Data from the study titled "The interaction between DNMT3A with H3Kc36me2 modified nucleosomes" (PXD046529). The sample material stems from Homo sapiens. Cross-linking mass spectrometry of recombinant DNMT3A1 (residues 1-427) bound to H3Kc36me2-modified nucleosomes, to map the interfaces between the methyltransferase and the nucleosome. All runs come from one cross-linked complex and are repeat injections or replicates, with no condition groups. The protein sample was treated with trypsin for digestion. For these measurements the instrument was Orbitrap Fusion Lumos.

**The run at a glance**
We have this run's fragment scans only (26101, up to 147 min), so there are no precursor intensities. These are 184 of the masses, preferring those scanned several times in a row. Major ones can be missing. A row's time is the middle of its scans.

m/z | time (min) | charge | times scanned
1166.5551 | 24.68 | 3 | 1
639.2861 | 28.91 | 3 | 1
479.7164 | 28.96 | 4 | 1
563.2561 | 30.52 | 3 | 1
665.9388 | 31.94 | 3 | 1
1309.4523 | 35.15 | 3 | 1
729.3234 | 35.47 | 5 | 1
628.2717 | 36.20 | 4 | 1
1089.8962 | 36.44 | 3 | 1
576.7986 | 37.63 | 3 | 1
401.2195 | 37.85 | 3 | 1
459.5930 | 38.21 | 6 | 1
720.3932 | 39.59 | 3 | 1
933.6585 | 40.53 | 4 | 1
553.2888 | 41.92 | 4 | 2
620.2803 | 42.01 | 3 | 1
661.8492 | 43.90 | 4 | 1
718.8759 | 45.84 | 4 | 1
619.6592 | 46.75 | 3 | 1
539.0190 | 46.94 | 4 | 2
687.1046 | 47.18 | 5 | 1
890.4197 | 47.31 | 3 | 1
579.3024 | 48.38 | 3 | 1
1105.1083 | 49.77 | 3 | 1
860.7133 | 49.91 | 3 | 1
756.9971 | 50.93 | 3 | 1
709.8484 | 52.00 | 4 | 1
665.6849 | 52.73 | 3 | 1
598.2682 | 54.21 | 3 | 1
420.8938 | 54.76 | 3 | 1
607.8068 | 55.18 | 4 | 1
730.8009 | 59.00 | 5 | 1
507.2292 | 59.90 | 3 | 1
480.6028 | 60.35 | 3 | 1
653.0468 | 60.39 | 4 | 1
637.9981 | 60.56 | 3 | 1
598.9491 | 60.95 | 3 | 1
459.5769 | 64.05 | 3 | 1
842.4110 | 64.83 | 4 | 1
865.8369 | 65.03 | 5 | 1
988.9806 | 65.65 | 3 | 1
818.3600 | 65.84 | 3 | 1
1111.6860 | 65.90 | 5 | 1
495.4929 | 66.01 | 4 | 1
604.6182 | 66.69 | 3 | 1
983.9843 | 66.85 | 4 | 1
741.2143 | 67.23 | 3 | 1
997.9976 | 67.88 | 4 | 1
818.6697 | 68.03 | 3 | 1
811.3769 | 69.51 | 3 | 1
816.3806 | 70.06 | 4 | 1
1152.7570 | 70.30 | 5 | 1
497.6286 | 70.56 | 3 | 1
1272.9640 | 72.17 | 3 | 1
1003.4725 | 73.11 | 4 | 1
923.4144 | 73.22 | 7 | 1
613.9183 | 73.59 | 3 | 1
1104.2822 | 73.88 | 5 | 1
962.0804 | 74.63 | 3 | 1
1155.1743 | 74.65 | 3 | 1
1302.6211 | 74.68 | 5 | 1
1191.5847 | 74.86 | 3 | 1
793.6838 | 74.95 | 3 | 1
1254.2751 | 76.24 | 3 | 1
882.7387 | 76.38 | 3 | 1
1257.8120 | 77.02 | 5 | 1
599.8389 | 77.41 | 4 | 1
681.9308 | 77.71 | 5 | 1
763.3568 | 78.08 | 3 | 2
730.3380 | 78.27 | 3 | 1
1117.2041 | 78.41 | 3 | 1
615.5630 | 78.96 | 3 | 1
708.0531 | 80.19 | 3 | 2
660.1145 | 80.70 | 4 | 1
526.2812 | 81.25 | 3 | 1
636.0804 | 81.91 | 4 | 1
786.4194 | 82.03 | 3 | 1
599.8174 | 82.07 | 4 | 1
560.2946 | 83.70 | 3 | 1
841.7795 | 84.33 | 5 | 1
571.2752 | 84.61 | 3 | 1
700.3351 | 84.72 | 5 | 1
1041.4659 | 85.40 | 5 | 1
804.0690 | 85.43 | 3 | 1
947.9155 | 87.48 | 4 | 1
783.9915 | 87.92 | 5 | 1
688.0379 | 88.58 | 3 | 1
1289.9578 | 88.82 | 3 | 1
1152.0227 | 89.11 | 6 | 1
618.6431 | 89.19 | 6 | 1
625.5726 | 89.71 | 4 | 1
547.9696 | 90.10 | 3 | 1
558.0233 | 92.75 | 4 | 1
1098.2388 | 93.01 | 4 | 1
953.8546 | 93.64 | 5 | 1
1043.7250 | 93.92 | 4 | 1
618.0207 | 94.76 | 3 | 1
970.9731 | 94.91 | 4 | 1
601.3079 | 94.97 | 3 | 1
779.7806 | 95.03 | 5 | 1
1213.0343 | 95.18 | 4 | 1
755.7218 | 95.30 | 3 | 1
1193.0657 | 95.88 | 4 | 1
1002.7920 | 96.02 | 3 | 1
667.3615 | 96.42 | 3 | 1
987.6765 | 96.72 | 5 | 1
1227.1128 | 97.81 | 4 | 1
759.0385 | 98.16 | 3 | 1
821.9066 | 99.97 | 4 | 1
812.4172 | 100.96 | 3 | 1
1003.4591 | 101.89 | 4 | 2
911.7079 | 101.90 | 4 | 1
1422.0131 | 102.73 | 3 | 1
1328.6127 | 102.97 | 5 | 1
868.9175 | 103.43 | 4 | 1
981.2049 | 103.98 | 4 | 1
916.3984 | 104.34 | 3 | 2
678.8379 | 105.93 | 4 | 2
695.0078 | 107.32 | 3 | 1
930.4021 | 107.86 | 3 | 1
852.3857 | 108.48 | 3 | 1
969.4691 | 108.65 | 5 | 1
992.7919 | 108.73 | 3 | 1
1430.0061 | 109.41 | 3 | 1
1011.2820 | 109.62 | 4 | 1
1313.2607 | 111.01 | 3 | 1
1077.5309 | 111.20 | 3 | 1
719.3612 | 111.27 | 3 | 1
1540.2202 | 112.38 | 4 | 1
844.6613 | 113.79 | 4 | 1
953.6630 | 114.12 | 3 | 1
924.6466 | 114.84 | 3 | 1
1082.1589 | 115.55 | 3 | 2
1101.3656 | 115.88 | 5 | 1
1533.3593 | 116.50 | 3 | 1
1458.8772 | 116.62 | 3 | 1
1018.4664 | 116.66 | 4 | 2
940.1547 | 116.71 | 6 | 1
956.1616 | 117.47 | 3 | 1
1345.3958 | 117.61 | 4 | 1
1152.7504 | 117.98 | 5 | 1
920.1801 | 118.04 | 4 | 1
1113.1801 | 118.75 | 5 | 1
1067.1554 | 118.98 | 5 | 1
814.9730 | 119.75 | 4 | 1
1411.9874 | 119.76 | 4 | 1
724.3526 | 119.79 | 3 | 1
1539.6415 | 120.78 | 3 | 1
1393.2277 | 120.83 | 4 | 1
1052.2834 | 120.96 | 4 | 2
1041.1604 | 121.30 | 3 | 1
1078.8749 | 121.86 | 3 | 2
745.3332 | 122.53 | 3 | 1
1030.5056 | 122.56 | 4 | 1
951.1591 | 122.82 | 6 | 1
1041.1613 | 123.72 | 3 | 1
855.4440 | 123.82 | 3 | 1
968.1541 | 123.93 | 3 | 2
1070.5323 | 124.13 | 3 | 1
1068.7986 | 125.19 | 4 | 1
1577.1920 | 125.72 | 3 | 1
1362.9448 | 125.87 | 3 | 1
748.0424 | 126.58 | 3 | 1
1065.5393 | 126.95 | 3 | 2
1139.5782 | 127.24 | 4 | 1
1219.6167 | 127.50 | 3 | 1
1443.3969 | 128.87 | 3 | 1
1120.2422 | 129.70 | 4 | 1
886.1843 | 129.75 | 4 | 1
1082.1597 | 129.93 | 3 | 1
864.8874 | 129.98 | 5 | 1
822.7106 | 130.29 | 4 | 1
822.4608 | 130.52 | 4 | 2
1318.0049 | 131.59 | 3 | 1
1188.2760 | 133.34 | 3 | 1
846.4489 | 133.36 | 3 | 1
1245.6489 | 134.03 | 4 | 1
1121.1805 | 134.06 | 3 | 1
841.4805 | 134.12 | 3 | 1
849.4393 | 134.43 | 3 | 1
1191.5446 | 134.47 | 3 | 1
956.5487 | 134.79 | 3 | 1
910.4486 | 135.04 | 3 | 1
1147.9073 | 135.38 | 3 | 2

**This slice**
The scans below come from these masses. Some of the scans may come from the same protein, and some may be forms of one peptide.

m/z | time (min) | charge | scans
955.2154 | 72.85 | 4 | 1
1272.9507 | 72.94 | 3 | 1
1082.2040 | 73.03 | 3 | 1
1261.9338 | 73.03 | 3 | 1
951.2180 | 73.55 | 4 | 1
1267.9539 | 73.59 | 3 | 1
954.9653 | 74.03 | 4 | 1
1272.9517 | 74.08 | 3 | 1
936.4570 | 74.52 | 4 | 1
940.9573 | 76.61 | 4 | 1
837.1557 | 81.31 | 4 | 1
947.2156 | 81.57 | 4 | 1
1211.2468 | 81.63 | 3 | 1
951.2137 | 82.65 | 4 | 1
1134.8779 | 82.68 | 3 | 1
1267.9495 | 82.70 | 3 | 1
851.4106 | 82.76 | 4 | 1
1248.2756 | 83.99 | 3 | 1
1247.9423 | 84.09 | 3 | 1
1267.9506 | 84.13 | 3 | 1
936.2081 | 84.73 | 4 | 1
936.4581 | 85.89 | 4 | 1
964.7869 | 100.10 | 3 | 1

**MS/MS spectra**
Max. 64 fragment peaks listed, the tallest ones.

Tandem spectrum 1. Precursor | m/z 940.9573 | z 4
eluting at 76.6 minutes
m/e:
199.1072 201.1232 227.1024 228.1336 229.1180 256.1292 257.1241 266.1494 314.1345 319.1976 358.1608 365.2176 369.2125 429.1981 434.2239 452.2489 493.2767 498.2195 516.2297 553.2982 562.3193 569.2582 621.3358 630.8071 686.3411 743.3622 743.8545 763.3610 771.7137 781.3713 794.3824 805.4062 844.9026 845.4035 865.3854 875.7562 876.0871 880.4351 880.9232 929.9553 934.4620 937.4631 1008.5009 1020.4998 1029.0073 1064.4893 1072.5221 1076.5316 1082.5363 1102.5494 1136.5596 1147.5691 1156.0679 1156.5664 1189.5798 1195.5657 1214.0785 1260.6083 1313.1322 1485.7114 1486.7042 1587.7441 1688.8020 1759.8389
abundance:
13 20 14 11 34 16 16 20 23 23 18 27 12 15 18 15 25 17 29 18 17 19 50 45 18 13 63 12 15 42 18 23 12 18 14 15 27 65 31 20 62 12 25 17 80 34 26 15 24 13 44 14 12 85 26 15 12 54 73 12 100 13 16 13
Ranked matches: {"VEEASPPAVQQPTDPASPTVATTPEPVGSDAGDKN[Deamidated]ATK": 0.98}
Source protein: DNA (cytosine-5)-methyltransferase 3A (DNMT3A, Q9Y6K1)
Labelled peaks: 1486.7042 is y15, 1156.5664 is y24²⁺, 1029.0073 is y21²⁺, 1313.1322 is y27²⁺, 880.4351 is b9, 743.8545 is y15²⁺, 1260.6083 is y13, 621.3358 is internal PPAVQQ, 630.8071 is y13²⁺, 1136.5596 is b11, 781.3713 is b8, 1064.4893 is y11, 229.1180 is b2, 516.2297 is b5, 365.2176 is internal PPAV, 876.0871 is y27³⁺+i, 1072.5221 is y22²⁺, 1008.5009 is b10, 493.2767 is internal PPAVQ, 1082.5363 is y33³⁺, 314.1345 is internal PTD, 805.4062 is y8, 319.1976 is y3, 201.1232 is a2, 929.9553 is y19²⁺, 266.1494 is internal PPA, 569.2582 is internal PTDPAS, 553.2982 is internal PASPTV, 794.3824 is y16²⁺, 686.3411 is y21³⁺, 434.2239 is y4, 845.4035 is y17²⁺+i, 358.1608 is b3, 562.3193 is y5, 498.2195 is b5-H2O, 1020.4998 is y21-NH3²⁺, 257.1241 is internal QQ, 256.1292 is internal ASP, 1688.8020 is y17, 429.1981 is b4, 875.7562 is y27³⁺, 227.1024 is internal PE, 1147.5691 is y24-H2O²⁺, 1759.8389 is y18, 199.1072 is internal PT, 1587.7441 is y16, 763.3610 is b8-H2O, 369.2125 is internal PTVA, 1214.0785 is y25²⁺, 844.9026 is y17²⁺, 228.1336 is internal VQ

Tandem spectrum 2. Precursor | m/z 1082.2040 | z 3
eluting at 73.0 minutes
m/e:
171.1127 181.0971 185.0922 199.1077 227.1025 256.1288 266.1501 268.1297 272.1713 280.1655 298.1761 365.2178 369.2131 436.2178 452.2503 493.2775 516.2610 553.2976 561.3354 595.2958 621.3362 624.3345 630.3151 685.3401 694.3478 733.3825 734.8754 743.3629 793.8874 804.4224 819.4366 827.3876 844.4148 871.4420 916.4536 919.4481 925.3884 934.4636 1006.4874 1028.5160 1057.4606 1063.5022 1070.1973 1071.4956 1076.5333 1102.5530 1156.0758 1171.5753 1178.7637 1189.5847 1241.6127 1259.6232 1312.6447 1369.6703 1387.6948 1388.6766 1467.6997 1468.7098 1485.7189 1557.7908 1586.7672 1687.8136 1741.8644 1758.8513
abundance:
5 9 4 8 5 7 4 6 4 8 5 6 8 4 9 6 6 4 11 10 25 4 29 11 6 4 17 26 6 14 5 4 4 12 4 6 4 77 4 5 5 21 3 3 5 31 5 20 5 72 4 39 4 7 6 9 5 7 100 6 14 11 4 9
Ranked matches: {"PPAVQQPTDPASPTVATTPEPVGSDAGDKNATK": 0.99}
Source protein: DNA (cytosine-5)-methyltransferase 3A (DNMT3A, Q9Y6K1)
Labelled peaks: 1485.7189 is y15, 934.4636 is b9, 1189.5847 is b12, 1259.6232 is y13, 1102.5530 is b11, 630.3151 is y13²⁺, 743.3629 is y15²⁺, 621.3362 is b6, 1063.5022 is y11, 1171.5753 is b12-H2O, 1586.7672 is y16, 804.4224 is y8, 1687.8136 is y17, 561.3354 is y5, 181.0971 is internal PT-H2O, 1758.8513 is y18, 1388.6766 is y14, 369.2131 is internal PTVA, 199.1077 is internal PT, 280.1655 is internal PTV-H2O, 256.1288 is internal PAS, 1369.6703 is b14-H2O, 1468.7098 is y15-H2O+i, 365.2178 is b4, 919.4481 is y9, 1387.6948 is b14, 793.8874 is y16²⁺, 493.2775 is b5, 1557.7908 is b16, 819.4366 is b8, 227.1025 is internal PE, 1076.5333 is precursor-NH3³⁺, 171.1127 is internal AV, 1467.6997 is y15-H2O, 1028.5160 is y21²⁺, 298.1761 is internal PTV, 1156.0758 is y24²⁺, 553.2976 is internal PASPTV, 185.0922 is internal SP, 733.3825 is y7, 1006.4874 is y10, 844.4148 is y17²⁺, 266.1501 is b3, 916.4536 is b9-H2O, 1241.6127 is y13-H2O, 1741.8644 is b18-H2O, 1312.6447 is y27²⁺

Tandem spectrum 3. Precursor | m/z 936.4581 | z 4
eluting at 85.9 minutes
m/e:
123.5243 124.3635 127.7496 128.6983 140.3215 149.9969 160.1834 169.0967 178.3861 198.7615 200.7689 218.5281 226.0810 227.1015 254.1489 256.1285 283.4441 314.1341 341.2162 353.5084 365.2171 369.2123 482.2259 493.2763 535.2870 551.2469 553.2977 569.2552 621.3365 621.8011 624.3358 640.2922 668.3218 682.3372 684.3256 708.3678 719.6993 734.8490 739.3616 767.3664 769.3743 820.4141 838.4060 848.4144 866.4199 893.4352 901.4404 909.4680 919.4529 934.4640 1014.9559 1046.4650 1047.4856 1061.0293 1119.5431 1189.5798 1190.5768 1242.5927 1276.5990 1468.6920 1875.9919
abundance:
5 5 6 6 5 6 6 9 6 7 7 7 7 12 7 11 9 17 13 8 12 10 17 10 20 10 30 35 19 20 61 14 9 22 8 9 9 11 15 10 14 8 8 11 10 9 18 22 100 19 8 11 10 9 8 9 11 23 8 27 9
Ranked matches: none found

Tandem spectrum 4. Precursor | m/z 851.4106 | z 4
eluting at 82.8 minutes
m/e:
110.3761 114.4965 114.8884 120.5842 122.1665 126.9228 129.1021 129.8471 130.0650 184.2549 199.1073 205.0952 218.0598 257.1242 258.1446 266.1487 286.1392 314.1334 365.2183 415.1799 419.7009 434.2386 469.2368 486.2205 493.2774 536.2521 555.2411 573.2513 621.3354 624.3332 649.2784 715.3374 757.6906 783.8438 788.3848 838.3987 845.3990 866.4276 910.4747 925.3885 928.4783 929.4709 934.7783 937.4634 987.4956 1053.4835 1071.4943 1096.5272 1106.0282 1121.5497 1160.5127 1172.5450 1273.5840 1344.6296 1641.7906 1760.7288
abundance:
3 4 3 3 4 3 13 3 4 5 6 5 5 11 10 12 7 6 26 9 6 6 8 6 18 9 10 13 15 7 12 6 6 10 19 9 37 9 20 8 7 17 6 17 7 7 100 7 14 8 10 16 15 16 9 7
Ranked matches: {"[Carbamidomethyl]-VEEASPPAVQQPTDPASPTVATTPEPVGSDAGDK": 0.30, "VE[Carbamidomethyl]EASPPAVQQPTDPASPTVATTPEPVGSDAGDK": 0.10}
The doubt is over which residue is modified.
Source protein: DNA (cytosine-5)-methyltransferase 3A (DNMT3A, Q9Y6K1), if the peptide is right
Labelled peaks for the leading candidate: 1071.4943 is y11, 845.3990 is y9, 365.2183 is internal PPAV, 493.2774 is internal PPAVQ, 937.4634 is b9, 1172.5450 is y12, 1344.6296 is y14, 1273.5840 is y13, 621.3354 is internal PPAVQQ, 573.2513 is b5, 129.1021 is a1, 649.2784 is y7, 266.1487 is internal PPA, 257.1242 is internal QQ, 555.2411 is b5-H2O, 258.1446 is a2, 536.2521 is y11²⁺, 838.3987 is b8, 415.1799 is b3, 1641.7906 is y17, 1096.5272 is y23-H2O²⁺, 1053.4835 is y11-H2O, 286.1392 is b2, 314.1334 is internal PTD, 199.1073 is internal PT, 486.2205 is b4

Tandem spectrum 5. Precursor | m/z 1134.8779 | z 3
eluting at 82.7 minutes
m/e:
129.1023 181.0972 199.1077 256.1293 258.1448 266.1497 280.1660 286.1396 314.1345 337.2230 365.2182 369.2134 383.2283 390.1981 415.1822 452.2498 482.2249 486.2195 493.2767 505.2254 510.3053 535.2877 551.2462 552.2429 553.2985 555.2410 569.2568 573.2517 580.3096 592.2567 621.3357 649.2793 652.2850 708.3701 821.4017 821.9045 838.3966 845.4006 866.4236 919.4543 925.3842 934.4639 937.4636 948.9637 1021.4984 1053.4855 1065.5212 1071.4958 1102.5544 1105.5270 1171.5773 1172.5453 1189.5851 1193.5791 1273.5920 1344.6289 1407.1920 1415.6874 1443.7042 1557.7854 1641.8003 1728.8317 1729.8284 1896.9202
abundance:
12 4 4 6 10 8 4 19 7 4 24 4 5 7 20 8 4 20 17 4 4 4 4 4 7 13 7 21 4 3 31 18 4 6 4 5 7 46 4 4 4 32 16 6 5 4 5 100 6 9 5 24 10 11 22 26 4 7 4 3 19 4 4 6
Ranked matches: {"[Carbamidomethyl]-VEEASPPAVQQPTDPASPTVATTPEPVGSDAGDK": 0.45, "VE[Carbamidomethyl]EASPPAVQQPTDPASPTVATTPEPVGSDAGDK": 0.25}
The doubt is over which residue is modified.
Source protein: DNA (cytosine-5)-methyltransferase 3A (DNMT3A, Q9Y6K1), if the peptide is right
Labelled peaks for the leading candidate: 1071.4958 is y11, 845.4006 is y9, 621.3357 is internal PPAVQQ, 1344.6289 is y14, 365.2182 is internal PPAV, 1172.5453 is y12, 1273.5920 is y13, 573.2517 is b5, 486.2195 is b4, 415.1822 is b3, 286.1396 is b2, 1641.8003 is y17, 649.2793 is y7, 493.2767 is internal PPAVQ, 937.4636 is b9, 555.2410 is b5-H2O, 129.1023 is a1, 1193.5791 is b11, 258.1448 is a2, 1105.5270 is y23²⁺, 266.1497 is internal PPA, 838.3966 is b8, 1415.6874 is y29²⁺, 314.1345 is internal PTD, 569.2568 is internal PTDPAS, 553.2985 is internal PASPTV, 390.1981 is y4, 256.1293 is internal ASP, 948.9637 is y20²⁺, 1896.9202 is y20, 1065.5212 is b10, 821.9045 is y17²⁺+i, 1443.7042 is y15, 1053.4855 is y11-H2O, 1729.8284 is y18+i, 369.2134 is internal PTVA, 482.2249 is internal PTDPA, 505.2254 is y5, 199.1077 is internal PT, 919.4543 is b9-H2O, 181.0972 is internal PT-H2O, 821.4017 is y17²⁺, 1728.8317 is y18, 592.2567 is y6

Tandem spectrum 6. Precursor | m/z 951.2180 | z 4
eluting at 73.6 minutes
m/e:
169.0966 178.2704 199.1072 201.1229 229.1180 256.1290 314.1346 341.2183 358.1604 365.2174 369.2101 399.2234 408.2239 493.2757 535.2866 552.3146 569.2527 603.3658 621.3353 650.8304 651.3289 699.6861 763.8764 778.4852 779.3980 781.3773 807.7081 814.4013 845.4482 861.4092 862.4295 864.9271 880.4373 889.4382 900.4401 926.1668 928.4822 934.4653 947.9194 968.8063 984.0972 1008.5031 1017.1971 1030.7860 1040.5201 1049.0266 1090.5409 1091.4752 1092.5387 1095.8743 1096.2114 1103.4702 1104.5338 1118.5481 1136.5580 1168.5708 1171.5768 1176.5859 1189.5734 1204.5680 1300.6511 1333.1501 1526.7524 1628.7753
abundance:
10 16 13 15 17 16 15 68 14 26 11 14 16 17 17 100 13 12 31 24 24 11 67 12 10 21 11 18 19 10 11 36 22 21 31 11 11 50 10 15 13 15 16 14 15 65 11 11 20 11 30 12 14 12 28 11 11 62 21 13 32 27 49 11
Ranked matches: {"VEEASPPAVQQPTDPASPTVATTPEPVGSDAGDK[Acetyl]NATK": 0.20, "VEEASPPAVQQPTDPASPTVATTPEPVGSDAGDKNATK[Acetyl]": 0.05}
The doubt is over which residue is modified.
Source protein: DNA (cytosine-5)-methyltransferase 3A (DNMT3A, Q9Y6K1), if the peptide is right
Labelled peaks for the leading candidate: 1096.2114 is y33³⁺, 1136.5580 is b11, 651.3289 is y13²⁺, 880.4373 is b9, 889.4382 is y27³⁺, 781.3773 is b8, 229.1180 is b2, 1040.5201 is y21-H2O²⁺, 1008.5031 is b10, 201.1229 is a2, 358.1604 is b3, 1204.5680 is y12, 1118.5481 is b11-H2O, 1628.7753 is y16, 862.4295 is b9-H2O, 1168.5708 is y24-NH3²⁺

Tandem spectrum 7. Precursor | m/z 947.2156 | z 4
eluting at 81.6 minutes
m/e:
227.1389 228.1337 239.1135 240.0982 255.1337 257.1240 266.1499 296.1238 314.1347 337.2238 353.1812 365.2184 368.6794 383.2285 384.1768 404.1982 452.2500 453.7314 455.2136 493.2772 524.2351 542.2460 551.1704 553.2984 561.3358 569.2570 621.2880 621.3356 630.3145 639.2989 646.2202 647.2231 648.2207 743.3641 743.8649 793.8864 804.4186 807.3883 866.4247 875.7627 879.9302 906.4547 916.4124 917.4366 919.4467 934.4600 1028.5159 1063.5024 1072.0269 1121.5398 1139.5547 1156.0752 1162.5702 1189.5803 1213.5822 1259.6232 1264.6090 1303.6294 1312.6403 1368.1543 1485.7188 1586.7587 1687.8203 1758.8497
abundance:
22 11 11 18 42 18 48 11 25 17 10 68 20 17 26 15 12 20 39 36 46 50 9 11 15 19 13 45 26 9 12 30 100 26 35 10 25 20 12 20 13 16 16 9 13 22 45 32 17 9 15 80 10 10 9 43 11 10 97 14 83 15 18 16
Against scan 2, this peptide measures about 541.24 Da heavier. The peaks in common include that scan's y15²⁺, y16, y16²⁺, y17, y18, y21²⁺, y24²⁺ and y27²⁺. Shifted by that mass: scan 2's b3 to 807.3883 (b8 here), b4 to 906.4547 (b9 here), b6 to 1162.5702 (b11 here).
Ranked matches: {"[Delta:H(2)C(2)]-VEEASPPAVQQPTDPASPTVATTPEPVGSDAGDKNATK": 0.85}
Source protein: DNA (cytosine-5)-methyltransferase 3A (DNMT3A, Q9Y6K1)
Labelled peaks: 1312.6403 is y27²⁺, 1485.7188 is y15, 1156.0752 is y24²⁺, 365.2184 is internal PPAV, 542.2460 is b5, 266.1499 is internal PPA, 524.2351 is b5-H2O, 621.3356 is internal PPAVQQ, 1028.5159 is y21²⁺, 1259.6232 is b12, 255.1337 is b2, 455.2136 is b4, 493.2772 is internal PPAVQ, 743.8649 is y15²⁺+i, 1063.5024 is y11, 630.3145 is y13²⁺, 384.1768 is b3, 743.3641 is y15²⁺, 804.4186 is y8, 314.1347 is internal PTD, 227.1389 is a2, 807.3883 is b8, 569.2570 is internal PTDPAS, 1687.8203 is y17, 257.1240 is internal QQ, 1072.0269 is y22²⁺, 906.4547 is b9, 1758.8497 is y18, 1586.7587 is y16, 561.3358 is y5, 1368.1543 is y28-NH3²⁺, 621.2880 is b6-H2O, 879.9302 is y18²⁺, 919.4467 is y9, 228.1337 is internal VQ, 296.1238 is internal PTD-H2O, 553.2984 is internal PASPTV, 793.8864 is y16²⁺, 1162.5702 is b11, 353.1812 is internal ASPP, 1303.6294 is y27-H2O²⁺, 639.2989 is b6, 1213.5822 is y25²⁺

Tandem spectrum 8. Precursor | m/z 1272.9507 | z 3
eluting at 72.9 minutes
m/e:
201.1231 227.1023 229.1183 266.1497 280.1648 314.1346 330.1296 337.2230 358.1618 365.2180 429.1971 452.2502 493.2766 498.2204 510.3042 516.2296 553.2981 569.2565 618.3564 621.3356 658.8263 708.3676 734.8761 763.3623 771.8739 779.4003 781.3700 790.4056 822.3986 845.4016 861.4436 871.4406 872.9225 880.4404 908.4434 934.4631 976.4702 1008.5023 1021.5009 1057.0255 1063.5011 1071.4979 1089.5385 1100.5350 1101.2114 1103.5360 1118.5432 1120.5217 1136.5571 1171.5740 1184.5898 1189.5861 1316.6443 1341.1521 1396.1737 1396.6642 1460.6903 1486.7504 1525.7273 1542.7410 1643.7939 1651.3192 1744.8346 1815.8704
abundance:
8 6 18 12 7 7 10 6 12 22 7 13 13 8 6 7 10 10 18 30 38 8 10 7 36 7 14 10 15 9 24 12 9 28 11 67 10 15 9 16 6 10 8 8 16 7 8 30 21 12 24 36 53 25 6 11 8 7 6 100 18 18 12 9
Relative to scan 1, the neutral mass is about 56.03 Da heavier. The peaks in common include scan 1's b2, b3, b4, b5, b8, b9, b10 and b11. Moved by the same mass, divided by the ion's charge: that scan's y5 to 618.3564, y8 to 861.4436, y11 to 1120.5217, y13 to 1316.6443, y13²⁺ to 658.8263.
Ranked matches: {"VEEASPPAVQQPTDPASPTVATTPEPVGSDAGDK[Carbamidomethyl]NATK": 0.65, "VEEASPPAVQQPTDPASPTVATTPEPVGSDAGDKNATK[Carbamidomethyl]": 0.05}
The doubt is over which residue is modified.
Source protein: DNA (cytosine-5)-methyltransferase 3A (DNMT3A, Q9Y6K1), if the peptide is right
Labelled peaks for the leading candidate: 1542.7410 is y15, 1316.6443 is y13, 658.8263 is y13²⁺, 771.8739 is y15²⁺, 621.3356 is internal PPAVQQ, 1120.5217 is y11, 880.4404 is b9, 1341.1521 is y27²⁺, 861.4436 is y8, 1184.5898 is y24²⁺, 365.2180 is internal PPAV, 1136.5571 is b11, 1651.3192 is y33²⁺, 1643.7939 is y16, 229.1183 is b2, 618.3564 is y5, 1057.0255 is y21²⁺, 1008.5023 is b10, 822.3986 is y16²⁺, 781.3700 is b8, 493.2766 is internal PPAVQ, 266.1497 is internal PPA, 358.1618 is b3, 1744.8346 is y17, 1396.6642 is y28-NH3²⁺, 908.4434 is y18²⁺, 330.1296 is internal EEA, 553.2981 is internal PASPTV, 569.2565 is internal PTDPAS, 976.4702 is y9, 790.4056 is y7, 872.9225 is y17²⁺, 1815.8704 is y18, 498.2204 is b5-H2O, 201.1231 is a2, 1118.5432 is b11-H2O, 1100.5350 is y22²⁺, 1460.6903 is y29-NH3²⁺, 516.2296 is b5, 763.3623 is b8-H2O, 314.1346 is internal PTD, 429.1971 is b4, 227.1023 is internal PE, 1525.7273 is y15-NH3, 1063.5011 is y10, 1396.1737 is y28-H2O²⁺

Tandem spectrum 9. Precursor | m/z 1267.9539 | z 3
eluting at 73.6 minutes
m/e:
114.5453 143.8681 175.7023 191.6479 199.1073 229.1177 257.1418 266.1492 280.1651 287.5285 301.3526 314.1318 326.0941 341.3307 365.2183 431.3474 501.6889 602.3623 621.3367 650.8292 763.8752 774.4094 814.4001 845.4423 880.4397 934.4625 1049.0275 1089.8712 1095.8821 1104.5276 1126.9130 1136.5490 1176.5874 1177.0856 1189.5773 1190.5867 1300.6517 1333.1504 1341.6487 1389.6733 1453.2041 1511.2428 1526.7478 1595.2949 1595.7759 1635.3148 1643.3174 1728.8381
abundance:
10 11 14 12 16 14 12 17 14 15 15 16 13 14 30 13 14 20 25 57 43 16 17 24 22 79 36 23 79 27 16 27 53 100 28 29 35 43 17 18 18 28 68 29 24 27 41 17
Ranked matches: unidentified

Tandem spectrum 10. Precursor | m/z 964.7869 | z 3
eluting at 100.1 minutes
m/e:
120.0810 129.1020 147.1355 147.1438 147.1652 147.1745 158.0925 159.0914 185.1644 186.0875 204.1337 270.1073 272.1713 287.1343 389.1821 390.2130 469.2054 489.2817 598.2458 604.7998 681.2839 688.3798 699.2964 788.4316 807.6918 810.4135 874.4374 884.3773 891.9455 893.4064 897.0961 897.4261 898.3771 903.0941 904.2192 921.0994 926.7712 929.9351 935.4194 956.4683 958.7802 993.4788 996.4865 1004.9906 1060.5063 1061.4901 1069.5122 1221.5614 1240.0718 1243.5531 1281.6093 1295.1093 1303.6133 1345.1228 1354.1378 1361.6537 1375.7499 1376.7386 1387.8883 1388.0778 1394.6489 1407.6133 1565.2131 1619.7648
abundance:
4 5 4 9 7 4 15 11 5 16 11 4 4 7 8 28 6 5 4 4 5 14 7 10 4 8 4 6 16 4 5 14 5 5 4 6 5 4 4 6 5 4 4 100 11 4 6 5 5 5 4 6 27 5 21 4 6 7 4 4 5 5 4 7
Ranked matches: {"NATKAGDDE[Dehydrated]PEYEDGRGFGIGELVWGK": 0.10, "NATKAGD[Dehydrated]DEPEYEDGRGFGIGELVWGK": 0.10, "NATKAGDD[Dehydrated]EPEYEDGRGFGIGELVWGK": 0.10}
The doubt is over which residue is modified.
Source protein: DNA (cytosine-5)-methyltransferase 3A (DNMT3A, Q9Y6K1), if the peptide is right
Labelled peaks for the leading candidate: 1004.9906 is y18²⁺, 390.2130 is y3, 1303.6133 is y24²⁺, 1354.1378 is y25²⁺, 186.0875 is b2, 891.9455 is y16²⁺, 158.0925 is a2, 688.3798 is y13²⁺, 159.0914 is imm(W), 1060.5063 is y19²⁺, 204.1337 is y2, 788.4316 is y7, 810.4135 is y15²⁺, 287.1343 is b3, 1375.7499 is y13, 884.3773 is b9, 1295.1093 is y24-NH3²⁺, 956.4683 is y17²⁺, 489.2817 is y4, 129.1020 is y1-H2O, 926.7712 is y26³⁺, 903.0941 is y25³⁺, 1345.1228 is b25²⁺, 958.7802 is precursor-H2O³⁺, 1243.5531 is b24-NH3²⁺, 996.4865 is y18-NH3²⁺, 270.1073 is b3-NH3, 120.0810 is imm(F)

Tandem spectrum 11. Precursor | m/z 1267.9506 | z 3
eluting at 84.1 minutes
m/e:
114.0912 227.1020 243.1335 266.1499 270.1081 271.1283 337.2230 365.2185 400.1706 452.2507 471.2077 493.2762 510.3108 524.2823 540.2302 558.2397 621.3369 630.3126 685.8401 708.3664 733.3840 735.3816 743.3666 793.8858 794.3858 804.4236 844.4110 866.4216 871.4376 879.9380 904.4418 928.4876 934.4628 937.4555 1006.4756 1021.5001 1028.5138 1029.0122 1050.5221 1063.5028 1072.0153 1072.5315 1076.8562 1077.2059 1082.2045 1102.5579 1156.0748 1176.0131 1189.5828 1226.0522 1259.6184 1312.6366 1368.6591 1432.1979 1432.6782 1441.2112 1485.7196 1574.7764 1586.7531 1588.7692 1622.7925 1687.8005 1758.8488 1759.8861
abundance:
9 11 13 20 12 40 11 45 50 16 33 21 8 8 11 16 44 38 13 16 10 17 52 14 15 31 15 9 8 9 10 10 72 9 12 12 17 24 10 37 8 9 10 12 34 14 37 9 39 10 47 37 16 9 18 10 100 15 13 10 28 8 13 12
Against scan 7, this peptide measures about 16.00 Da heavier. Shared peaks include scan 7's y16²⁺, y17, y18, y18²⁺, y21²⁺, y22²⁺, y24²⁺ and y27²⁺. Shifted by that mass: that scan's b2 to 271.1283, b3 to 400.1706, b4 to 471.2077, b5 to 558.2397.
Ranked matches: {"[Acetyl]-VEEASPPAVQQPTDPASPTVATTPEPVGSDAGDKNATK": 0.85}
Source protein: DNA (cytosine-5)-methyltransferase 3A (DNMT3A, Q9Y6K1)
Labelled peaks: 1485.7196 is y15, 743.3666 is y15²⁺, 400.1706 is b3, 1259.6184 is y13, 365.2185 is internal PPAV, 621.3369 is internal PPAVQQ, 271.1283 is b2, 630.3126 is y13²⁺, 1312.6366 is y27²⁺, 1156.0748 is y24²⁺, 1063.5028 is y11, 471.2077 is b4, 804.4236 is y8, 1622.7925 is y33²⁺, 1029.0122 is y21²⁺+i, 493.2762 is internal PPAVQ, 266.1499 is internal PPA, 1028.5138 is y21²⁺, 558.2397 is b5, 844.4110 is y17²⁺, 794.3858 is y16²⁺+i, 793.8858 is y16²⁺, 685.8401 is y14-H2O²⁺, 243.1335 is a2, 1758.8488 is y18, 1586.7531 is y16, 1006.4756 is y10, 227.1020 is internal PE, 540.2302 is b5-H2O, 733.3840 is y7, 904.4418 is b9-H2O, 1588.7692 is b15, 1050.5221 is b10, 1432.1979 is y29-NH3²⁺, 879.9380 is y18²⁺, 114.0912 is a1, 1072.0153 is y22²⁺, 1687.8005 is y17, 524.2823 is internal PAVQQ

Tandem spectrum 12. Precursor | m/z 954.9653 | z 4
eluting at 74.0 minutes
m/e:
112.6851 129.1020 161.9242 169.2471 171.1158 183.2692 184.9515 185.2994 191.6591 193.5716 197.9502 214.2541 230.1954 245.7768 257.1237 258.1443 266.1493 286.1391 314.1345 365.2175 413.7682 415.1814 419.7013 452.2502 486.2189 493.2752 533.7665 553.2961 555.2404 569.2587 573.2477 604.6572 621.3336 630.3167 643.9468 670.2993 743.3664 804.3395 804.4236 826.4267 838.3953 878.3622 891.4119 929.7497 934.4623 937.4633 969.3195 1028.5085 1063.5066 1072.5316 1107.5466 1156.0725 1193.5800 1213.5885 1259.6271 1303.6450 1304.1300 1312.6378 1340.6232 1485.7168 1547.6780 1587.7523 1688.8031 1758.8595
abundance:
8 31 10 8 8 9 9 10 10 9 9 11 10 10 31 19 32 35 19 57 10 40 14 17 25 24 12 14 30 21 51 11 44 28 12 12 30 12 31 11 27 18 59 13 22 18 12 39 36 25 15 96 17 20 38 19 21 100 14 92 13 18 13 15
Ranked matches: {"[Carbamidomethyl]-VEEASPPAVQQPTDPASPTVATTPEPVGSDAGDKNATK": 0.30, "VE[Carbamidomethyl]EASPPAVQQPTDPASPTVATTPEPVGSDAGDKNATK": 0.10}
The doubt is over which residue is modified.
Source protein: DNA (cytosine-5)-methyltransferase 3A (DNMT3A, Q9Y6K1), if the peptide is right
Labelled peaks for the leading candidate: 1312.6378 is y27²⁺, 1156.0725 is y24²⁺, 1485.7168 is y15, 365.2175 is internal PPAV, 573.2477 is b5, 621.3336 is internal PPAVQQ, 415.1814 is b3, 1028.5085 is y21²⁺, 1259.6271 is y13, 1063.5066 is y11, 286.1391 is b2, 266.1493 is internal PPA, 804.4236 is y8, 129.1020 is a1, 257.1237 is internal QQ, 555.2404 is b5-H2O, 743.3664 is y15²⁺, 630.3167 is y13²⁺, 838.3953 is b8, 486.2189 is b4, 493.2752 is internal PPAVQ, 1304.1300 is y27-NH3²⁺, 569.2587 is internal PTDPAS, 1213.5885 is y25²⁺, 258.1443 is a2, 1303.6450 is y27-H2O²⁺, 314.1345 is internal PTD, 937.4633 is b9, 1193.5800 is b11, 1758.8595 is y18, 1107.5466 is y23²⁺, 553.2961 is internal PASPTV, 670.2993 is b6

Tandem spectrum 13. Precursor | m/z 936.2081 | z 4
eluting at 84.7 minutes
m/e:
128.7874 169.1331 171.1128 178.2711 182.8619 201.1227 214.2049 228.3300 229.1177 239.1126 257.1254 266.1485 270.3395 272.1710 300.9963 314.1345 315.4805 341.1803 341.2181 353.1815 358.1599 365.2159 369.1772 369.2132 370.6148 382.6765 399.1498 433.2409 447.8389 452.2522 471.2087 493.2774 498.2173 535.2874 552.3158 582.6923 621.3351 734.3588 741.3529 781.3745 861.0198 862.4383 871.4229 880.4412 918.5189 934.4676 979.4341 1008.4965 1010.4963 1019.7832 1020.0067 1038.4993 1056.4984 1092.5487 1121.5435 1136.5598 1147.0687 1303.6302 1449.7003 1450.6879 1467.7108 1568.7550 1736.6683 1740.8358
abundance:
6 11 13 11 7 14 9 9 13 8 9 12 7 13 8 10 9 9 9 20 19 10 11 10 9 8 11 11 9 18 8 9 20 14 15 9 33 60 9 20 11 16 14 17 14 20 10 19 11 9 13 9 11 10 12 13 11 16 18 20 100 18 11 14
Ranked matches: {"VEEASPPAVQQPTDPASPTVATTPE[Dehydrated]PVGSDAGDKNATK": 0.10, "VEEASPPAVQQPTDPASPTVATTPEPVGSD[Dehydrated]AGDKNATK": 0.10, "VEEASPPAVQQPTDPASPTVATTPEPVGSDAGD[Dehydrated]KNATK": 0.10, "VEEASPPAVQQPTDPASPTVATTPEPVGS[Dehydrated]DAGDKNATK": 0.10}
The doubt is over which residue is modified.
Source protein: DNA (cytosine-5)-methyltransferase 3A (DNMT3A, Q9Y6K1), if the peptide is right
Labelled peaks for the leading candidate: 1467.7108 is y15, 734.3588 is y15²⁺, 621.3351 is internal PPAVQQ, 1450.6879 is y15-NH3, 353.1815 is internal ASPP, 498.2173 is b5-H2O, 781.3745 is b8, 1008.4965 is b10, 358.1599 is b3, 1568.7550 is y16, 1449.7003 is b14, 880.4412 is b9, 1303.6302 is y27²⁺, 862.4383 is b9-H2O, 201.1227 is a2, 1740.8358 is y18, 272.1710 is y5-H2O²⁺, 229.1177 is b2, 171.1128 is internal AV, 1136.5598 is b11, 266.1485 is internal PPA, 433.2409 is y4, 1010.4963 is y21-H2O²⁺, 1147.0687 is y24²⁺, 369.2132 is internal PTVA, 365.2159 is internal PPAV, 314.1345 is internal PTD, 493.2774 is internal PPAVQ, 341.1803 is internal PVGS, 257.1254 is internal QQ

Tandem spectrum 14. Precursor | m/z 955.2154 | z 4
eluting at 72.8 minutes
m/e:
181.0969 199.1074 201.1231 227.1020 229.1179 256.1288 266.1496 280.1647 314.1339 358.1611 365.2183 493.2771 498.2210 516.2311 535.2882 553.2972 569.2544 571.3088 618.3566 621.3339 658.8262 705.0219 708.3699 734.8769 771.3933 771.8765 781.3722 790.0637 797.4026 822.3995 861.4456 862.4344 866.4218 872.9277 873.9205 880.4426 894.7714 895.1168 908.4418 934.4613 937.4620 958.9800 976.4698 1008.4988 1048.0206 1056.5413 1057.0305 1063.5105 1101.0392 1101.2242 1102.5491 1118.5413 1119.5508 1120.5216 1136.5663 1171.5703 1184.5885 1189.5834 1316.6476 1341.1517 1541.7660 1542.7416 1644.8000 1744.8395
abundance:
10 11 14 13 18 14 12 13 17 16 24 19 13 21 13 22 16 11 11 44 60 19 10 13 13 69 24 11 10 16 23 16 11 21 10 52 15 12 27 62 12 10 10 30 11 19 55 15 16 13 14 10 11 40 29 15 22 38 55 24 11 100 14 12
Ranked matches: not identified

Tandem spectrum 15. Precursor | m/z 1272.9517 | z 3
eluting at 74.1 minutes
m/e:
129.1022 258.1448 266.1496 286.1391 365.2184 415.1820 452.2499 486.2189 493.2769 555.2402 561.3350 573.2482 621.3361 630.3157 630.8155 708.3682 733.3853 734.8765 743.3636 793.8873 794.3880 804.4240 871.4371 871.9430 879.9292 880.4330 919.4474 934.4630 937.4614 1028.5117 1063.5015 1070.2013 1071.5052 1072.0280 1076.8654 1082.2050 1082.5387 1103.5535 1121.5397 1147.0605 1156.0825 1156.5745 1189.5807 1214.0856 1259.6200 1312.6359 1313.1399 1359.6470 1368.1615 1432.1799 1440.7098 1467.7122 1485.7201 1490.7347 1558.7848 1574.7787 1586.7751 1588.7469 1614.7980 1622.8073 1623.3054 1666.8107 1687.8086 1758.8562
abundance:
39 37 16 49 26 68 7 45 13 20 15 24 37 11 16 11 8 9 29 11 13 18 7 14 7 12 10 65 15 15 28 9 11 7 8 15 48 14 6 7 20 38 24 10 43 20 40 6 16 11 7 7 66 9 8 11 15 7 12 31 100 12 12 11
Relative to scan 11, the neutral mass is about 15.00 Da heavier. Recurring here: scan 11's y17, y18, y18²⁺, y21²⁺, y22²⁺, y24²⁺, y27²⁺ and y33²⁺. Moved by the same mass: scan 11's b2 to 286.1391, b3 to 415.1820, b4 to 486.2189, b5 to 573.2482.
Ranked matches: {"[Carbamidomethyl]-VEEASPPAVQQPTDPASPTVATTPEPVGSDAGDKNATK": 0.65, "VE[Carbamidomethyl]EASPPAVQQPTDPASPTVATTPEPVGSDAGDKNATK": 0.10}
The doubt is over which residue is modified.
Source protein: DNA (cytosine-5)-methyltransferase 3A (DNMT3A, Q9Y6K1), if the peptide is right
Labelled peaks for the leading candidate: 1623.3054 is y33²⁺+i, 415.1820 is b3, 1485.7201 is y15, 286.1391 is b2, 486.2189 is b4, 1259.6200 is y13, 1313.1399 is y27²⁺+i, 129.1022 is a1, 1156.5745 is y24²⁺+i, 258.1448 is a2, 621.3361 is internal PPAVQQ, 1622.8073 is y33²⁺, 743.3636 is y15²⁺, 1063.5015 is y11, 365.2184 is internal PPAV, 573.2482 is b5, 1156.0825 is y24²⁺, 1312.6359 is y27²⁺, 555.2402 is b5-H2O, 804.4240 is y8, 630.8155 is y13²⁺+i, 1368.1615 is y28-NH3²⁺, 266.1496 is internal PPA, 937.4614 is b9, 1028.5117 is y21²⁺, 1586.7751 is y16, 561.3350 is y5, 794.3880 is y16²⁺+i, 493.2769 is internal PPAVQ, 1687.8086 is y17, 880.4330 is y18²⁺+i, 630.3157 is y13²⁺, 793.8873 is y16²⁺, 1758.8562 is y18, 1432.1799 is y29-NH3²⁺, 919.4474 is y9, 733.3853 is y7, 1440.7098 is y29²⁺, 1467.7122 is y15-H2O, 879.9292 is y18²⁺, 1072.0280 is y22²⁺, 1147.0605 is y24-H2O²⁺

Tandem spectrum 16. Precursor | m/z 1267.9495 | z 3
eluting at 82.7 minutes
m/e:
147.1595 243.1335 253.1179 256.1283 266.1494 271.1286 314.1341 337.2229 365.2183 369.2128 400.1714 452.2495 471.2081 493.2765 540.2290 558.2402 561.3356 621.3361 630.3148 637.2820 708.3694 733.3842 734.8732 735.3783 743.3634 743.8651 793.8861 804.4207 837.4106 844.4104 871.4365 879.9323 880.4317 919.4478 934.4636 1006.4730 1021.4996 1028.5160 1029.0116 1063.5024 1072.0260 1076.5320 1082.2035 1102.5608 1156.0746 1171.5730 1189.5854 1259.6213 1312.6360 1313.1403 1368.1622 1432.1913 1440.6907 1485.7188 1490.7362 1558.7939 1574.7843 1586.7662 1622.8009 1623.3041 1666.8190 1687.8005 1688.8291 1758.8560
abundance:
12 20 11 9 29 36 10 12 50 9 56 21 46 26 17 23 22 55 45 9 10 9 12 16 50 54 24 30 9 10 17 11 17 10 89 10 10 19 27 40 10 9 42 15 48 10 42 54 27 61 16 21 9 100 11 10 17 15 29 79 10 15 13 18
Same precursor as scan 11. The peaks in common include scan 11's y17²⁺, y18, y18²⁺, y21²⁺, y22²⁺, y24²⁺, y27²⁺ and y33²⁺.
Ranked matches: {"[Acetyl]-VEEASPPAVQQPTDPASPTVATTPEPVGSDAGDKNATK": 0.85}
Source protein: DNA (cytosine-5)-methyltransferase 3A (DNMT3A, Q9Y6K1)
Labelled peaks: 1485.7188 is y15, 1623.3041 is y33²⁺+i, 1313.1403 is y27²⁺+i, 400.1714 is b3, 621.3361 is internal PPAVQQ, 743.8651 is y15²⁺+i, 1259.6213 is y13, 743.3634 is y15²⁺, 365.2183 is internal PPAV, 1156.0746 is y24²⁺, 471.2081 is b4, 630.3148 is y13²⁺, 1063.5024 is y11, 271.1286 is b2, 804.4207 is y8, 266.1494 is internal PPA, 1622.8009 is y33²⁺, 1312.6360 is y27²⁺, 1029.0116 is y21²⁺+i, 493.2765 is internal PPAVQ, 793.8861 is y16²⁺, 558.2402 is b5, 561.3356 is y5, 1432.1913 is y29-NH3²⁺, 243.1335 is a2, 1028.5160 is y21²⁺, 1758.8560 is y18, 880.4317 is y18²⁺+i, 540.2290 is b5-H2O, 1368.1622 is y28-NH3²⁺, 1687.8005 is y17, 1586.7662 is y16, 253.1179 is b2-H2O, 879.9323 is y18²⁺, 1072.0260 is y22²⁺, 844.4104 is y17²⁺, 1006.4730 is y10, 314.1341 is internal PTD, 919.4478 is y9, 369.2128 is internal PTVA, 733.3842 is y7, 1440.6907 is y29²⁺, 637.2820 is b6-H2O, 256.1283 is internal ASP

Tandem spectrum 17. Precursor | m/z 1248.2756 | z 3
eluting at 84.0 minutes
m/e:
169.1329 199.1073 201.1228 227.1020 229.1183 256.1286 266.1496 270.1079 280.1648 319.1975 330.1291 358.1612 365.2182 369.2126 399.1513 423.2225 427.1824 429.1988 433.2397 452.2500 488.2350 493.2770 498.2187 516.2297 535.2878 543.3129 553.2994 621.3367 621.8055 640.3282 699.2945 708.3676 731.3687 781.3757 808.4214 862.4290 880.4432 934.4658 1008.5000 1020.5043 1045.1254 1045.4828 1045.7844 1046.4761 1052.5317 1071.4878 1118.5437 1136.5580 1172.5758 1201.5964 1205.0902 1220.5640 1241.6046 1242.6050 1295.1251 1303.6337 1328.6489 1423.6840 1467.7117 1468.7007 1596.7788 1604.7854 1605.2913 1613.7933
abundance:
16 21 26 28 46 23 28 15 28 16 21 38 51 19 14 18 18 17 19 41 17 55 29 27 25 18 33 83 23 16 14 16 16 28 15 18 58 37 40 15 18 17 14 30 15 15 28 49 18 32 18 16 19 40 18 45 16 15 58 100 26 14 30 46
Ranked matches: none found

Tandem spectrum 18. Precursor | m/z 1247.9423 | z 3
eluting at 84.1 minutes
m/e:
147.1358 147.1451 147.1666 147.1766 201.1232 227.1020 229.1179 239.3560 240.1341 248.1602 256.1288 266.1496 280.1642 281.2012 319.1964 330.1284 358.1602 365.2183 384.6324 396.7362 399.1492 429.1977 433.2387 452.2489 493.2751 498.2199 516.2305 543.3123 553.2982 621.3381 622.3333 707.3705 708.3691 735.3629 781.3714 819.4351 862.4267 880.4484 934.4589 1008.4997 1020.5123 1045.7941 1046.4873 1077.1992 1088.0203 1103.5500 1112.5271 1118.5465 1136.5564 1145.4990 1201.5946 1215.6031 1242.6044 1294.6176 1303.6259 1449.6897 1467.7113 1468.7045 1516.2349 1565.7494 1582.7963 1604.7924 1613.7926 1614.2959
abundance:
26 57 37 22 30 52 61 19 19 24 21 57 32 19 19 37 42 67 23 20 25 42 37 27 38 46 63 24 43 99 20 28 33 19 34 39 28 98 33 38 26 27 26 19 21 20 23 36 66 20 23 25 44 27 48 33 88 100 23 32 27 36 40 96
Ranked matches: {"VEEASPPAVQQPTDPASPTVATTPE[Dehydrated]PVGSDAGDKNATK": 0.10, "VEEASPPAVQQPTDPASPTVATTPEPVGSD[Dehydrated]AGDKNATK": 0.10, "VEEASPPAVQQPTDPASPTVATTPEPVGSDAGD[Dehydrated]KNATK": 0.10, "VEEASPPAVQQPTDPASPTVATTPEPVGS[Dehydrated]DAGDKNATK": 0.05}
The doubt is over which residue is modified.
Source protein: DNA (cytosine-5)-methyltransferase 3A (DNMT3A, Q9Y6K1), if the peptide is right
Labelled peaks for the leading candidate: 1468.7045 is y15+i, 621.3381 is internal PPAVQQ, 880.4484 is b9, 1614.2959 is y33²⁺+i, 1467.7113 is y15, 365.2183 is internal PPAV, 1136.5564 is b11, 516.2305 is b5, 229.1179 is b2, 266.1496 is internal PPA, 1303.6259 is y27²⁺, 498.2199 is b5-H2O, 1242.6044 is y13-NH3, 553.2982 is internal PASPTV, 429.1977 is b4, 358.1602 is b3, 1613.7926 is y33²⁺, 1008.4997 is b10, 493.2751 is internal PPAVQ, 433.2387 is y4, 330.1284 is internal EEA, 1604.7924 is y33-H2O²⁺, 1118.5465 is b11-H2O, 781.3714 is b8, 1449.6897 is b14, 201.1232 is a2, 862.4267 is b9-H2O, 1294.6176 is y27-H2O²⁺, 1215.6031 is b12-H2O, 248.1602 is y2, 256.1288 is internal ASP, 319.1964 is y3

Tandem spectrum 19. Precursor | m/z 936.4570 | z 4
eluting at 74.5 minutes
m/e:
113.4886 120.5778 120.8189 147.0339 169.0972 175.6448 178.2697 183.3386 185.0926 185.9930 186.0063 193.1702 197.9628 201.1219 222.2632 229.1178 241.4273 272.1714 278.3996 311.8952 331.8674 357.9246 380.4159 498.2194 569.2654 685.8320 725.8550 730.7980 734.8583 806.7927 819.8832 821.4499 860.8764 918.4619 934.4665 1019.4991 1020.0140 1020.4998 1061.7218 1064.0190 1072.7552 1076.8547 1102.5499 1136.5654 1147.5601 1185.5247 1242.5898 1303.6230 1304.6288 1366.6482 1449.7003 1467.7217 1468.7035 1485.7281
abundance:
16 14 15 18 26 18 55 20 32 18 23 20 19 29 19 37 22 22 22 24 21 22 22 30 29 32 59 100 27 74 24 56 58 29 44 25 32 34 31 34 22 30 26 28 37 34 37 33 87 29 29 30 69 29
Ranked matches: {"VEEASPPAVQQPTDPASPTVATTPEPVGSDAGDKN[Ammonia-loss]ATK": 0.30}
Source protein: DNA (cytosine-5)-methyltransferase 3A (DNMT3A, Q9Y6K1), if the peptide is right
Labelled peaks: 1468.7035 is y15, 725.8550 is y15-H2O²⁺, 229.1178 is b2, 1147.5601 is y24²⁺, 1242.5898 is y13, 1020.0140 is y21²⁺, 498.2194 is b5-H2O, 201.1219 is a2, 1449.7003 is b14, 1136.5654 is b11, 734.8583 is y15²⁺

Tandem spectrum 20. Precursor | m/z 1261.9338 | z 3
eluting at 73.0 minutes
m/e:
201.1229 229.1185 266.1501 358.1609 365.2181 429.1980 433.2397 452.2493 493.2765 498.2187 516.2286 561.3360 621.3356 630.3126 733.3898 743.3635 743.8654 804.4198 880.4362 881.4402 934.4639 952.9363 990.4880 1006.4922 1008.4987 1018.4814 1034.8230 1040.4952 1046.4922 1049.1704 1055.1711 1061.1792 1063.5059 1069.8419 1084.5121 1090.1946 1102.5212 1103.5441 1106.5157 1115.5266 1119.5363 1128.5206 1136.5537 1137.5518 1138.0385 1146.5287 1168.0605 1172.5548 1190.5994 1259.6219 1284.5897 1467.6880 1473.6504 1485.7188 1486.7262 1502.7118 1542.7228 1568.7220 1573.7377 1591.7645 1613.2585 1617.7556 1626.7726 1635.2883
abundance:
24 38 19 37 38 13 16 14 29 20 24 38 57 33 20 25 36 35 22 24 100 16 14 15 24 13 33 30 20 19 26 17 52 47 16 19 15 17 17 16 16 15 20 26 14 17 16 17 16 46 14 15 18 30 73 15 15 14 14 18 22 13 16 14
Ranked matches: no peptide assigned

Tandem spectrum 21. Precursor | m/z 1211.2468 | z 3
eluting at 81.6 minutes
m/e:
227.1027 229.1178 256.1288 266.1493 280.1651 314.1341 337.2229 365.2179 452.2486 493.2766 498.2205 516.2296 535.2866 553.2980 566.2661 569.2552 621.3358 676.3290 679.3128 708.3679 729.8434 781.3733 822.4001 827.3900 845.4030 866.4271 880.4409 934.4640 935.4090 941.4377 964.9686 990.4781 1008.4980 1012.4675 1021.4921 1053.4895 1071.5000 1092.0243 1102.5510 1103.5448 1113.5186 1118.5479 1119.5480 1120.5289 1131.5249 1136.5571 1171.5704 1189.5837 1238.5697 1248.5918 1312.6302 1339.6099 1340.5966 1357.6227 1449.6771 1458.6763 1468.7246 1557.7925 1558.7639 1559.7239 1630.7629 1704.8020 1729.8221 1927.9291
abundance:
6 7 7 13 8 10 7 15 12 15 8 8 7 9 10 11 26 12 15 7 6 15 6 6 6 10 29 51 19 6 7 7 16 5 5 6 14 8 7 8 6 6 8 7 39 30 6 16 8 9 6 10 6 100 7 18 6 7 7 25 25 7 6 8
Compared with scan 1, the neutral mass is about 129.08 Da lighter. Shared peaks include scan 1's b2, b5, b8, b9, b10 and b11. Moved by the same mass, divided by the ion's charge: that scan's y8 to 676.3290 (y7 here), y11 to 935.4090 (y10 here), y13 to 1131.5249 (y12 here), y13²⁺ to 566.2661 (y12²⁺ here), y15 to 1357.6227 (y14 here).
Ranked matches: {"VEEASPPAVQQPTDPASPTVATTPEPVGSDAGDKNAT": 0.90}
Source protein: DNA (cytosine-5)-methyltransferase 3A (DNMT3A, Q9Y6K1)
Labelled peaks: 1357.6227 is y14, 1131.5249 is y12, 1136.5571 is b11, 880.4409 is b9, 621.3358 is internal PPAVQQ, 1630.7629 is y17, 1559.7239 is y16, 935.4090 is y10, 1458.6763 is y15, 1008.4980 is b10, 365.2179 is internal PPAV, 679.3128 is y14²⁺, 493.2766 is internal PPAVQ, 781.3733 is b8, 266.1493 is internal PPA, 676.3290 is y7, 569.2552 is internal PTDPAS, 314.1341 is internal PTD, 566.2661 is y12²⁺, 1339.6099 is y14-H2O, 553.2980 is internal PASPTV, 1248.5918 is y26²⁺, 1119.5480 is b11-NH3, 516.2296 is b5, 498.2205 is b5-H2O, 1927.9291 is y20, 1092.0243 is y23²⁺, 1449.6771 is b14, 256.1288 is internal ASP, 990.4781 is b10-H2O, 1558.7639 is y32²⁺, 1704.8020 is b17, 229.1178 is b2, 1118.5479 is b11-H2O, 227.1027 is internal PE, 729.8434 is y15²⁺, 1113.5186 is y12-H2O, 1340.5966 is y14-NH3, 1729.8221 is y18, 1312.6302 is y27²⁺

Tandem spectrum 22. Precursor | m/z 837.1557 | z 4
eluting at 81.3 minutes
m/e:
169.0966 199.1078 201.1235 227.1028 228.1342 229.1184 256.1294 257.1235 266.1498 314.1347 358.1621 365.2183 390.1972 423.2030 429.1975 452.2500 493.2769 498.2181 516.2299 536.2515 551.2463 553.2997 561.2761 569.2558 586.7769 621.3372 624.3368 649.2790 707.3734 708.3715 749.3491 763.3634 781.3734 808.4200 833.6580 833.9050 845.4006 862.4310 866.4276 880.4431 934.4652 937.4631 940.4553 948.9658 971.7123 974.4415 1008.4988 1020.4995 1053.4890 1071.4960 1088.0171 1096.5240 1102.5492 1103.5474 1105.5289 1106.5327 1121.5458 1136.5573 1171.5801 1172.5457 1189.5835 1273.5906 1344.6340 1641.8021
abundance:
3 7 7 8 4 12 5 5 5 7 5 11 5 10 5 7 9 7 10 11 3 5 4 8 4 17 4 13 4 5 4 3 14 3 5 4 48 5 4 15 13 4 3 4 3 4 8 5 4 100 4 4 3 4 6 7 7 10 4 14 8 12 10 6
Relative to scan 21, this peptide measures about 286.12 Da lighter. Recurring here: that scan's b2, b5, b8, b9, b10 and b11. Shifted by that mass, divided by the ion's charge: scan 21's y7 to 390.1972 (y4 here), y10 to 649.2790 (y7 here), y12 to 845.4006 (y9 here), y12²⁺ to 423.2030 (y9²⁺ here), y14 to 1071.4960 (y11 here).
Ranked matches: {"VEEASPPAVQQPTDPASPTVATTPEPVGSDAGDK": 0.99}
Source protein: DNA (cytosine-5)-methyltransferase 3A (DNMT3A, Q9Y6K1)
Labelled peaks: 1071.4960 is y11, 845.4006 is y9, 621.3372 is internal PPAVQQ, 880.4431 is b9, 781.3734 is b8, 1172.5457 is y12, 649.2790 is y7, 1273.5906 is y13, 229.1184 is b2, 365.2183 is internal PPAV, 536.2515 is y11²⁺, 423.2030 is y9²⁺, 1344.6340 is y14, 1136.5573 is b11, 516.2299 is b5, 493.2769 is internal PPAVQ, 1008.4988 is b10, 227.1028 is internal PE, 569.2558 is internal PTDPAS, 201.1235 is a2, 498.2181 is b5-H2O, 314.1347 is internal PTD, 199.1078 is internal PT, 1641.8021 is y17, 1105.5289 is y23²⁺, 358.1621 is b3, 429.1975 is b4, 553.2997 is internal PASPTV, 266.1498 is internal PPA, 390.1972 is y4, 256.1294 is internal ASP, 862.4310 is b9-H2O, 257.1235 is internal QQ, 586.7769 is y12²⁺, 1053.4890 is y11-H2O, 974.4415 is y10, 1096.5240 is y23-H2O²⁺, 948.9658 is y20²⁺, 228.1342 is internal VQ, 763.3634 is b8-H2O, 940.4553 is y20-NH3²⁺, 169.0966 is internal PA

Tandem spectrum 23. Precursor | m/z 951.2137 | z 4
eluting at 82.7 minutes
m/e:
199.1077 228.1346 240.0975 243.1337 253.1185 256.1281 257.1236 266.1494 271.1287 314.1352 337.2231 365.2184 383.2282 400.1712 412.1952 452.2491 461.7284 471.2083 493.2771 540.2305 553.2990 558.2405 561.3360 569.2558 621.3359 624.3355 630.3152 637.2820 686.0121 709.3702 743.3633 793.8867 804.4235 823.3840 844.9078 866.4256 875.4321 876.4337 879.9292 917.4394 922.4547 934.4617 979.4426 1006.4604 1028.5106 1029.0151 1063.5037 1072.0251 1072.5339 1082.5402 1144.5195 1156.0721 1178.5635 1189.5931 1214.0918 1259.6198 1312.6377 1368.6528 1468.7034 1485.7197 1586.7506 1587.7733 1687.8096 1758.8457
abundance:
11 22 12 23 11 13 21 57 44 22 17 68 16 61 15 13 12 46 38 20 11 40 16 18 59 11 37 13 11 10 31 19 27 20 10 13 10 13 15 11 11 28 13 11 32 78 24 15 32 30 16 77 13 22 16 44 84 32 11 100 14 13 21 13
The same neutral mass as scan 16, in a different charge state and at about the same time. The peaks in common include scan 16's y16²⁺, y17, y18, y18²⁺, y21²⁺, y22²⁺, y24²⁺ and y27²⁺.
Ranked matches: {"[Acetyl]-VEEASPPAVQQPTDPASPTVATTPEPVGSDAGDKNATK": 0.85}
Source protein: DNA (cytosine-5)-methyltransferase 3A (DNMT3A, Q9Y6K1)
Labelled peaks: 1485.7197 is y15, 1312.6377 is y27²⁺, 1156.0721 is y24²⁺, 365.2184 is internal PPAV, 400.1712 is b3, 621.3359 is internal PPAVQQ, 266.1494 is internal PPA, 471.2083 is b4, 271.1287 is b2, 1259.6198 is y13, 558.2405 is b5, 493.2771 is internal PPAVQ, 630.3152 is y13²⁺, 1072.5339 is y22²⁺+i, 1028.5106 is y21²⁺, 743.3633 is y15²⁺, 804.4235 is y8, 1063.5037 is y11, 243.1337 is a2, 228.1346 is internal VQ, 314.1352 is internal PTD, 1687.8096 is y17, 257.1236 is internal QQ, 823.3840 is b8, 540.2305 is b5-H2O, 793.8867 is y16²⁺, 569.2558 is internal PTDPAS, 561.3360 is y5, 1072.0251 is y22²⁺, 879.9292 is y18²⁺, 1586.7506 is y16, 1178.5635 is b11, 1758.8457 is y18, 637.2820 is b6-H2O, 256.1281 is internal ASP, 553.2990 is internal PASPTV, 922.4547 is b9, 253.1185 is b2-H2O, 1468.7034 is y15-NH3, 686.0121 is y21³⁺, 199.1077 is internal PT, 875.4321 is y27³⁺

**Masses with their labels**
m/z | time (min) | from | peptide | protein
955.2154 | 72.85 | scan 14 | unlabelled | -
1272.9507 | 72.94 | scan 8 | VEEASPPAVQQPTDPASPTVATTPEPVGSDAGDK[Carbamidomethyl]NATK (uncertain) | DNMT3A, if the peptide is right
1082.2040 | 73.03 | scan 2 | PPAVQQPTDPASPTVATTPEPVGSDAGDKNATK | DNMT3A
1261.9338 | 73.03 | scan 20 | unlabelled | -
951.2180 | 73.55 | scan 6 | VEEASPPAVQQPTDPASPTVATTPEPVGSDAGDK[Acetyl]NATK (only a guess) | DNMT3A, if the peptide is right
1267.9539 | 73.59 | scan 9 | unlabelled | -
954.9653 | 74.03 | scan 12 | [Carbamidomethyl]-VEEASPPAVQQPTDPASPTVATTPEPVGSDAGDKNATK (only a guess) | DNMT3A, if the peptide is right
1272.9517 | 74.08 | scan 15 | [Carbamidomethyl]-VEEASPPAVQQPTDPASPTVATTPEPVGSDAGDKNATK (uncertain) | DNMT3A, if the peptide is right
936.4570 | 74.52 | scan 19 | VEEASPPAVQQPTDPASPTVATTPEPVGSDAGDKN[Ammonia-loss]ATK (only a guess) | DNMT3A, if the peptide is right
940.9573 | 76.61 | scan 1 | VEEASPPAVQQPTDPASPTVATTPEPVGSDAGDKN[Deamidated]ATK | DNMT3A
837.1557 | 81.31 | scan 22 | VEEASPPAVQQPTDPASPTVATTPEPVGSDAGDK | DNMT3A
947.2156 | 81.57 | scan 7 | [Delta:H(2)C(2)]-VEEASPPAVQQPTDPASPTVATTPEPVGSDAGDKNATK | DNMT3A
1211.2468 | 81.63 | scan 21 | VEEASPPAVQQPTDPASPTVATTPEPVGSDAGDKNAT | DNMT3A
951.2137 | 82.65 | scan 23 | [Acetyl]-VEEASPPAVQQPTDPASPTVATTPEPVGSDAGDKNATK | DNMT3A
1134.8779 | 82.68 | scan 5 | [Carbamidomethyl]-VEEASPPAVQQPTDPASPTVATTPEPVGSDAGDK (only a guess) | DNMT3A, if the peptide is right
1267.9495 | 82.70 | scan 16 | [Acetyl]-VEEASPPAVQQPTDPASPTVATTPEPVGSDAGDKNATK | DNMT3A
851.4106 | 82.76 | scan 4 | [Carbamidomethyl]-VEEASPPAVQQPTDPASPTVATTPEPVGSDAGDK (only a guess) | DNMT3A, if the peptide is right
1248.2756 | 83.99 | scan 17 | unlabelled | -
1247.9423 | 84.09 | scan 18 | VEEASPPAVQQPTDPASPTVATTPE[Dehydrated]PVGSDAGDKNATK (only a guess) | DNMT3A, if the peptide is right
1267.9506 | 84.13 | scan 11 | [Acetyl]-VEEASPPAVQQPTDPASPTVATTPEPVGSDAGDKNATK | DNMT3A
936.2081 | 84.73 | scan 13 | VEEASPPAVQQPTDPASPTVATTPE[Dehydrated]PVGSDAGDKNATK (only a guess) | DNMT3A, if the peptide is right
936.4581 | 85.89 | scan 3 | unlabelled | -
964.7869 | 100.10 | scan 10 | NATKAGDDE[Dehydrated]PEYEDGRGFGIGELVWGK (only a guess) | DNMT3A, if the peptide is right

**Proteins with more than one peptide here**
- Scans 1, 2, 7, 11, 16, 21, 22 and 23: 4 peptides of DNA (cytosine-5)-methyltransferase 3A (DNMT3A, Q9Y6K1). These scans cover residues 239-276 of its 912 residues. Scans 4, 5, 6, 8, 10, 12, 13, 15, 18 and 19 may belong here too.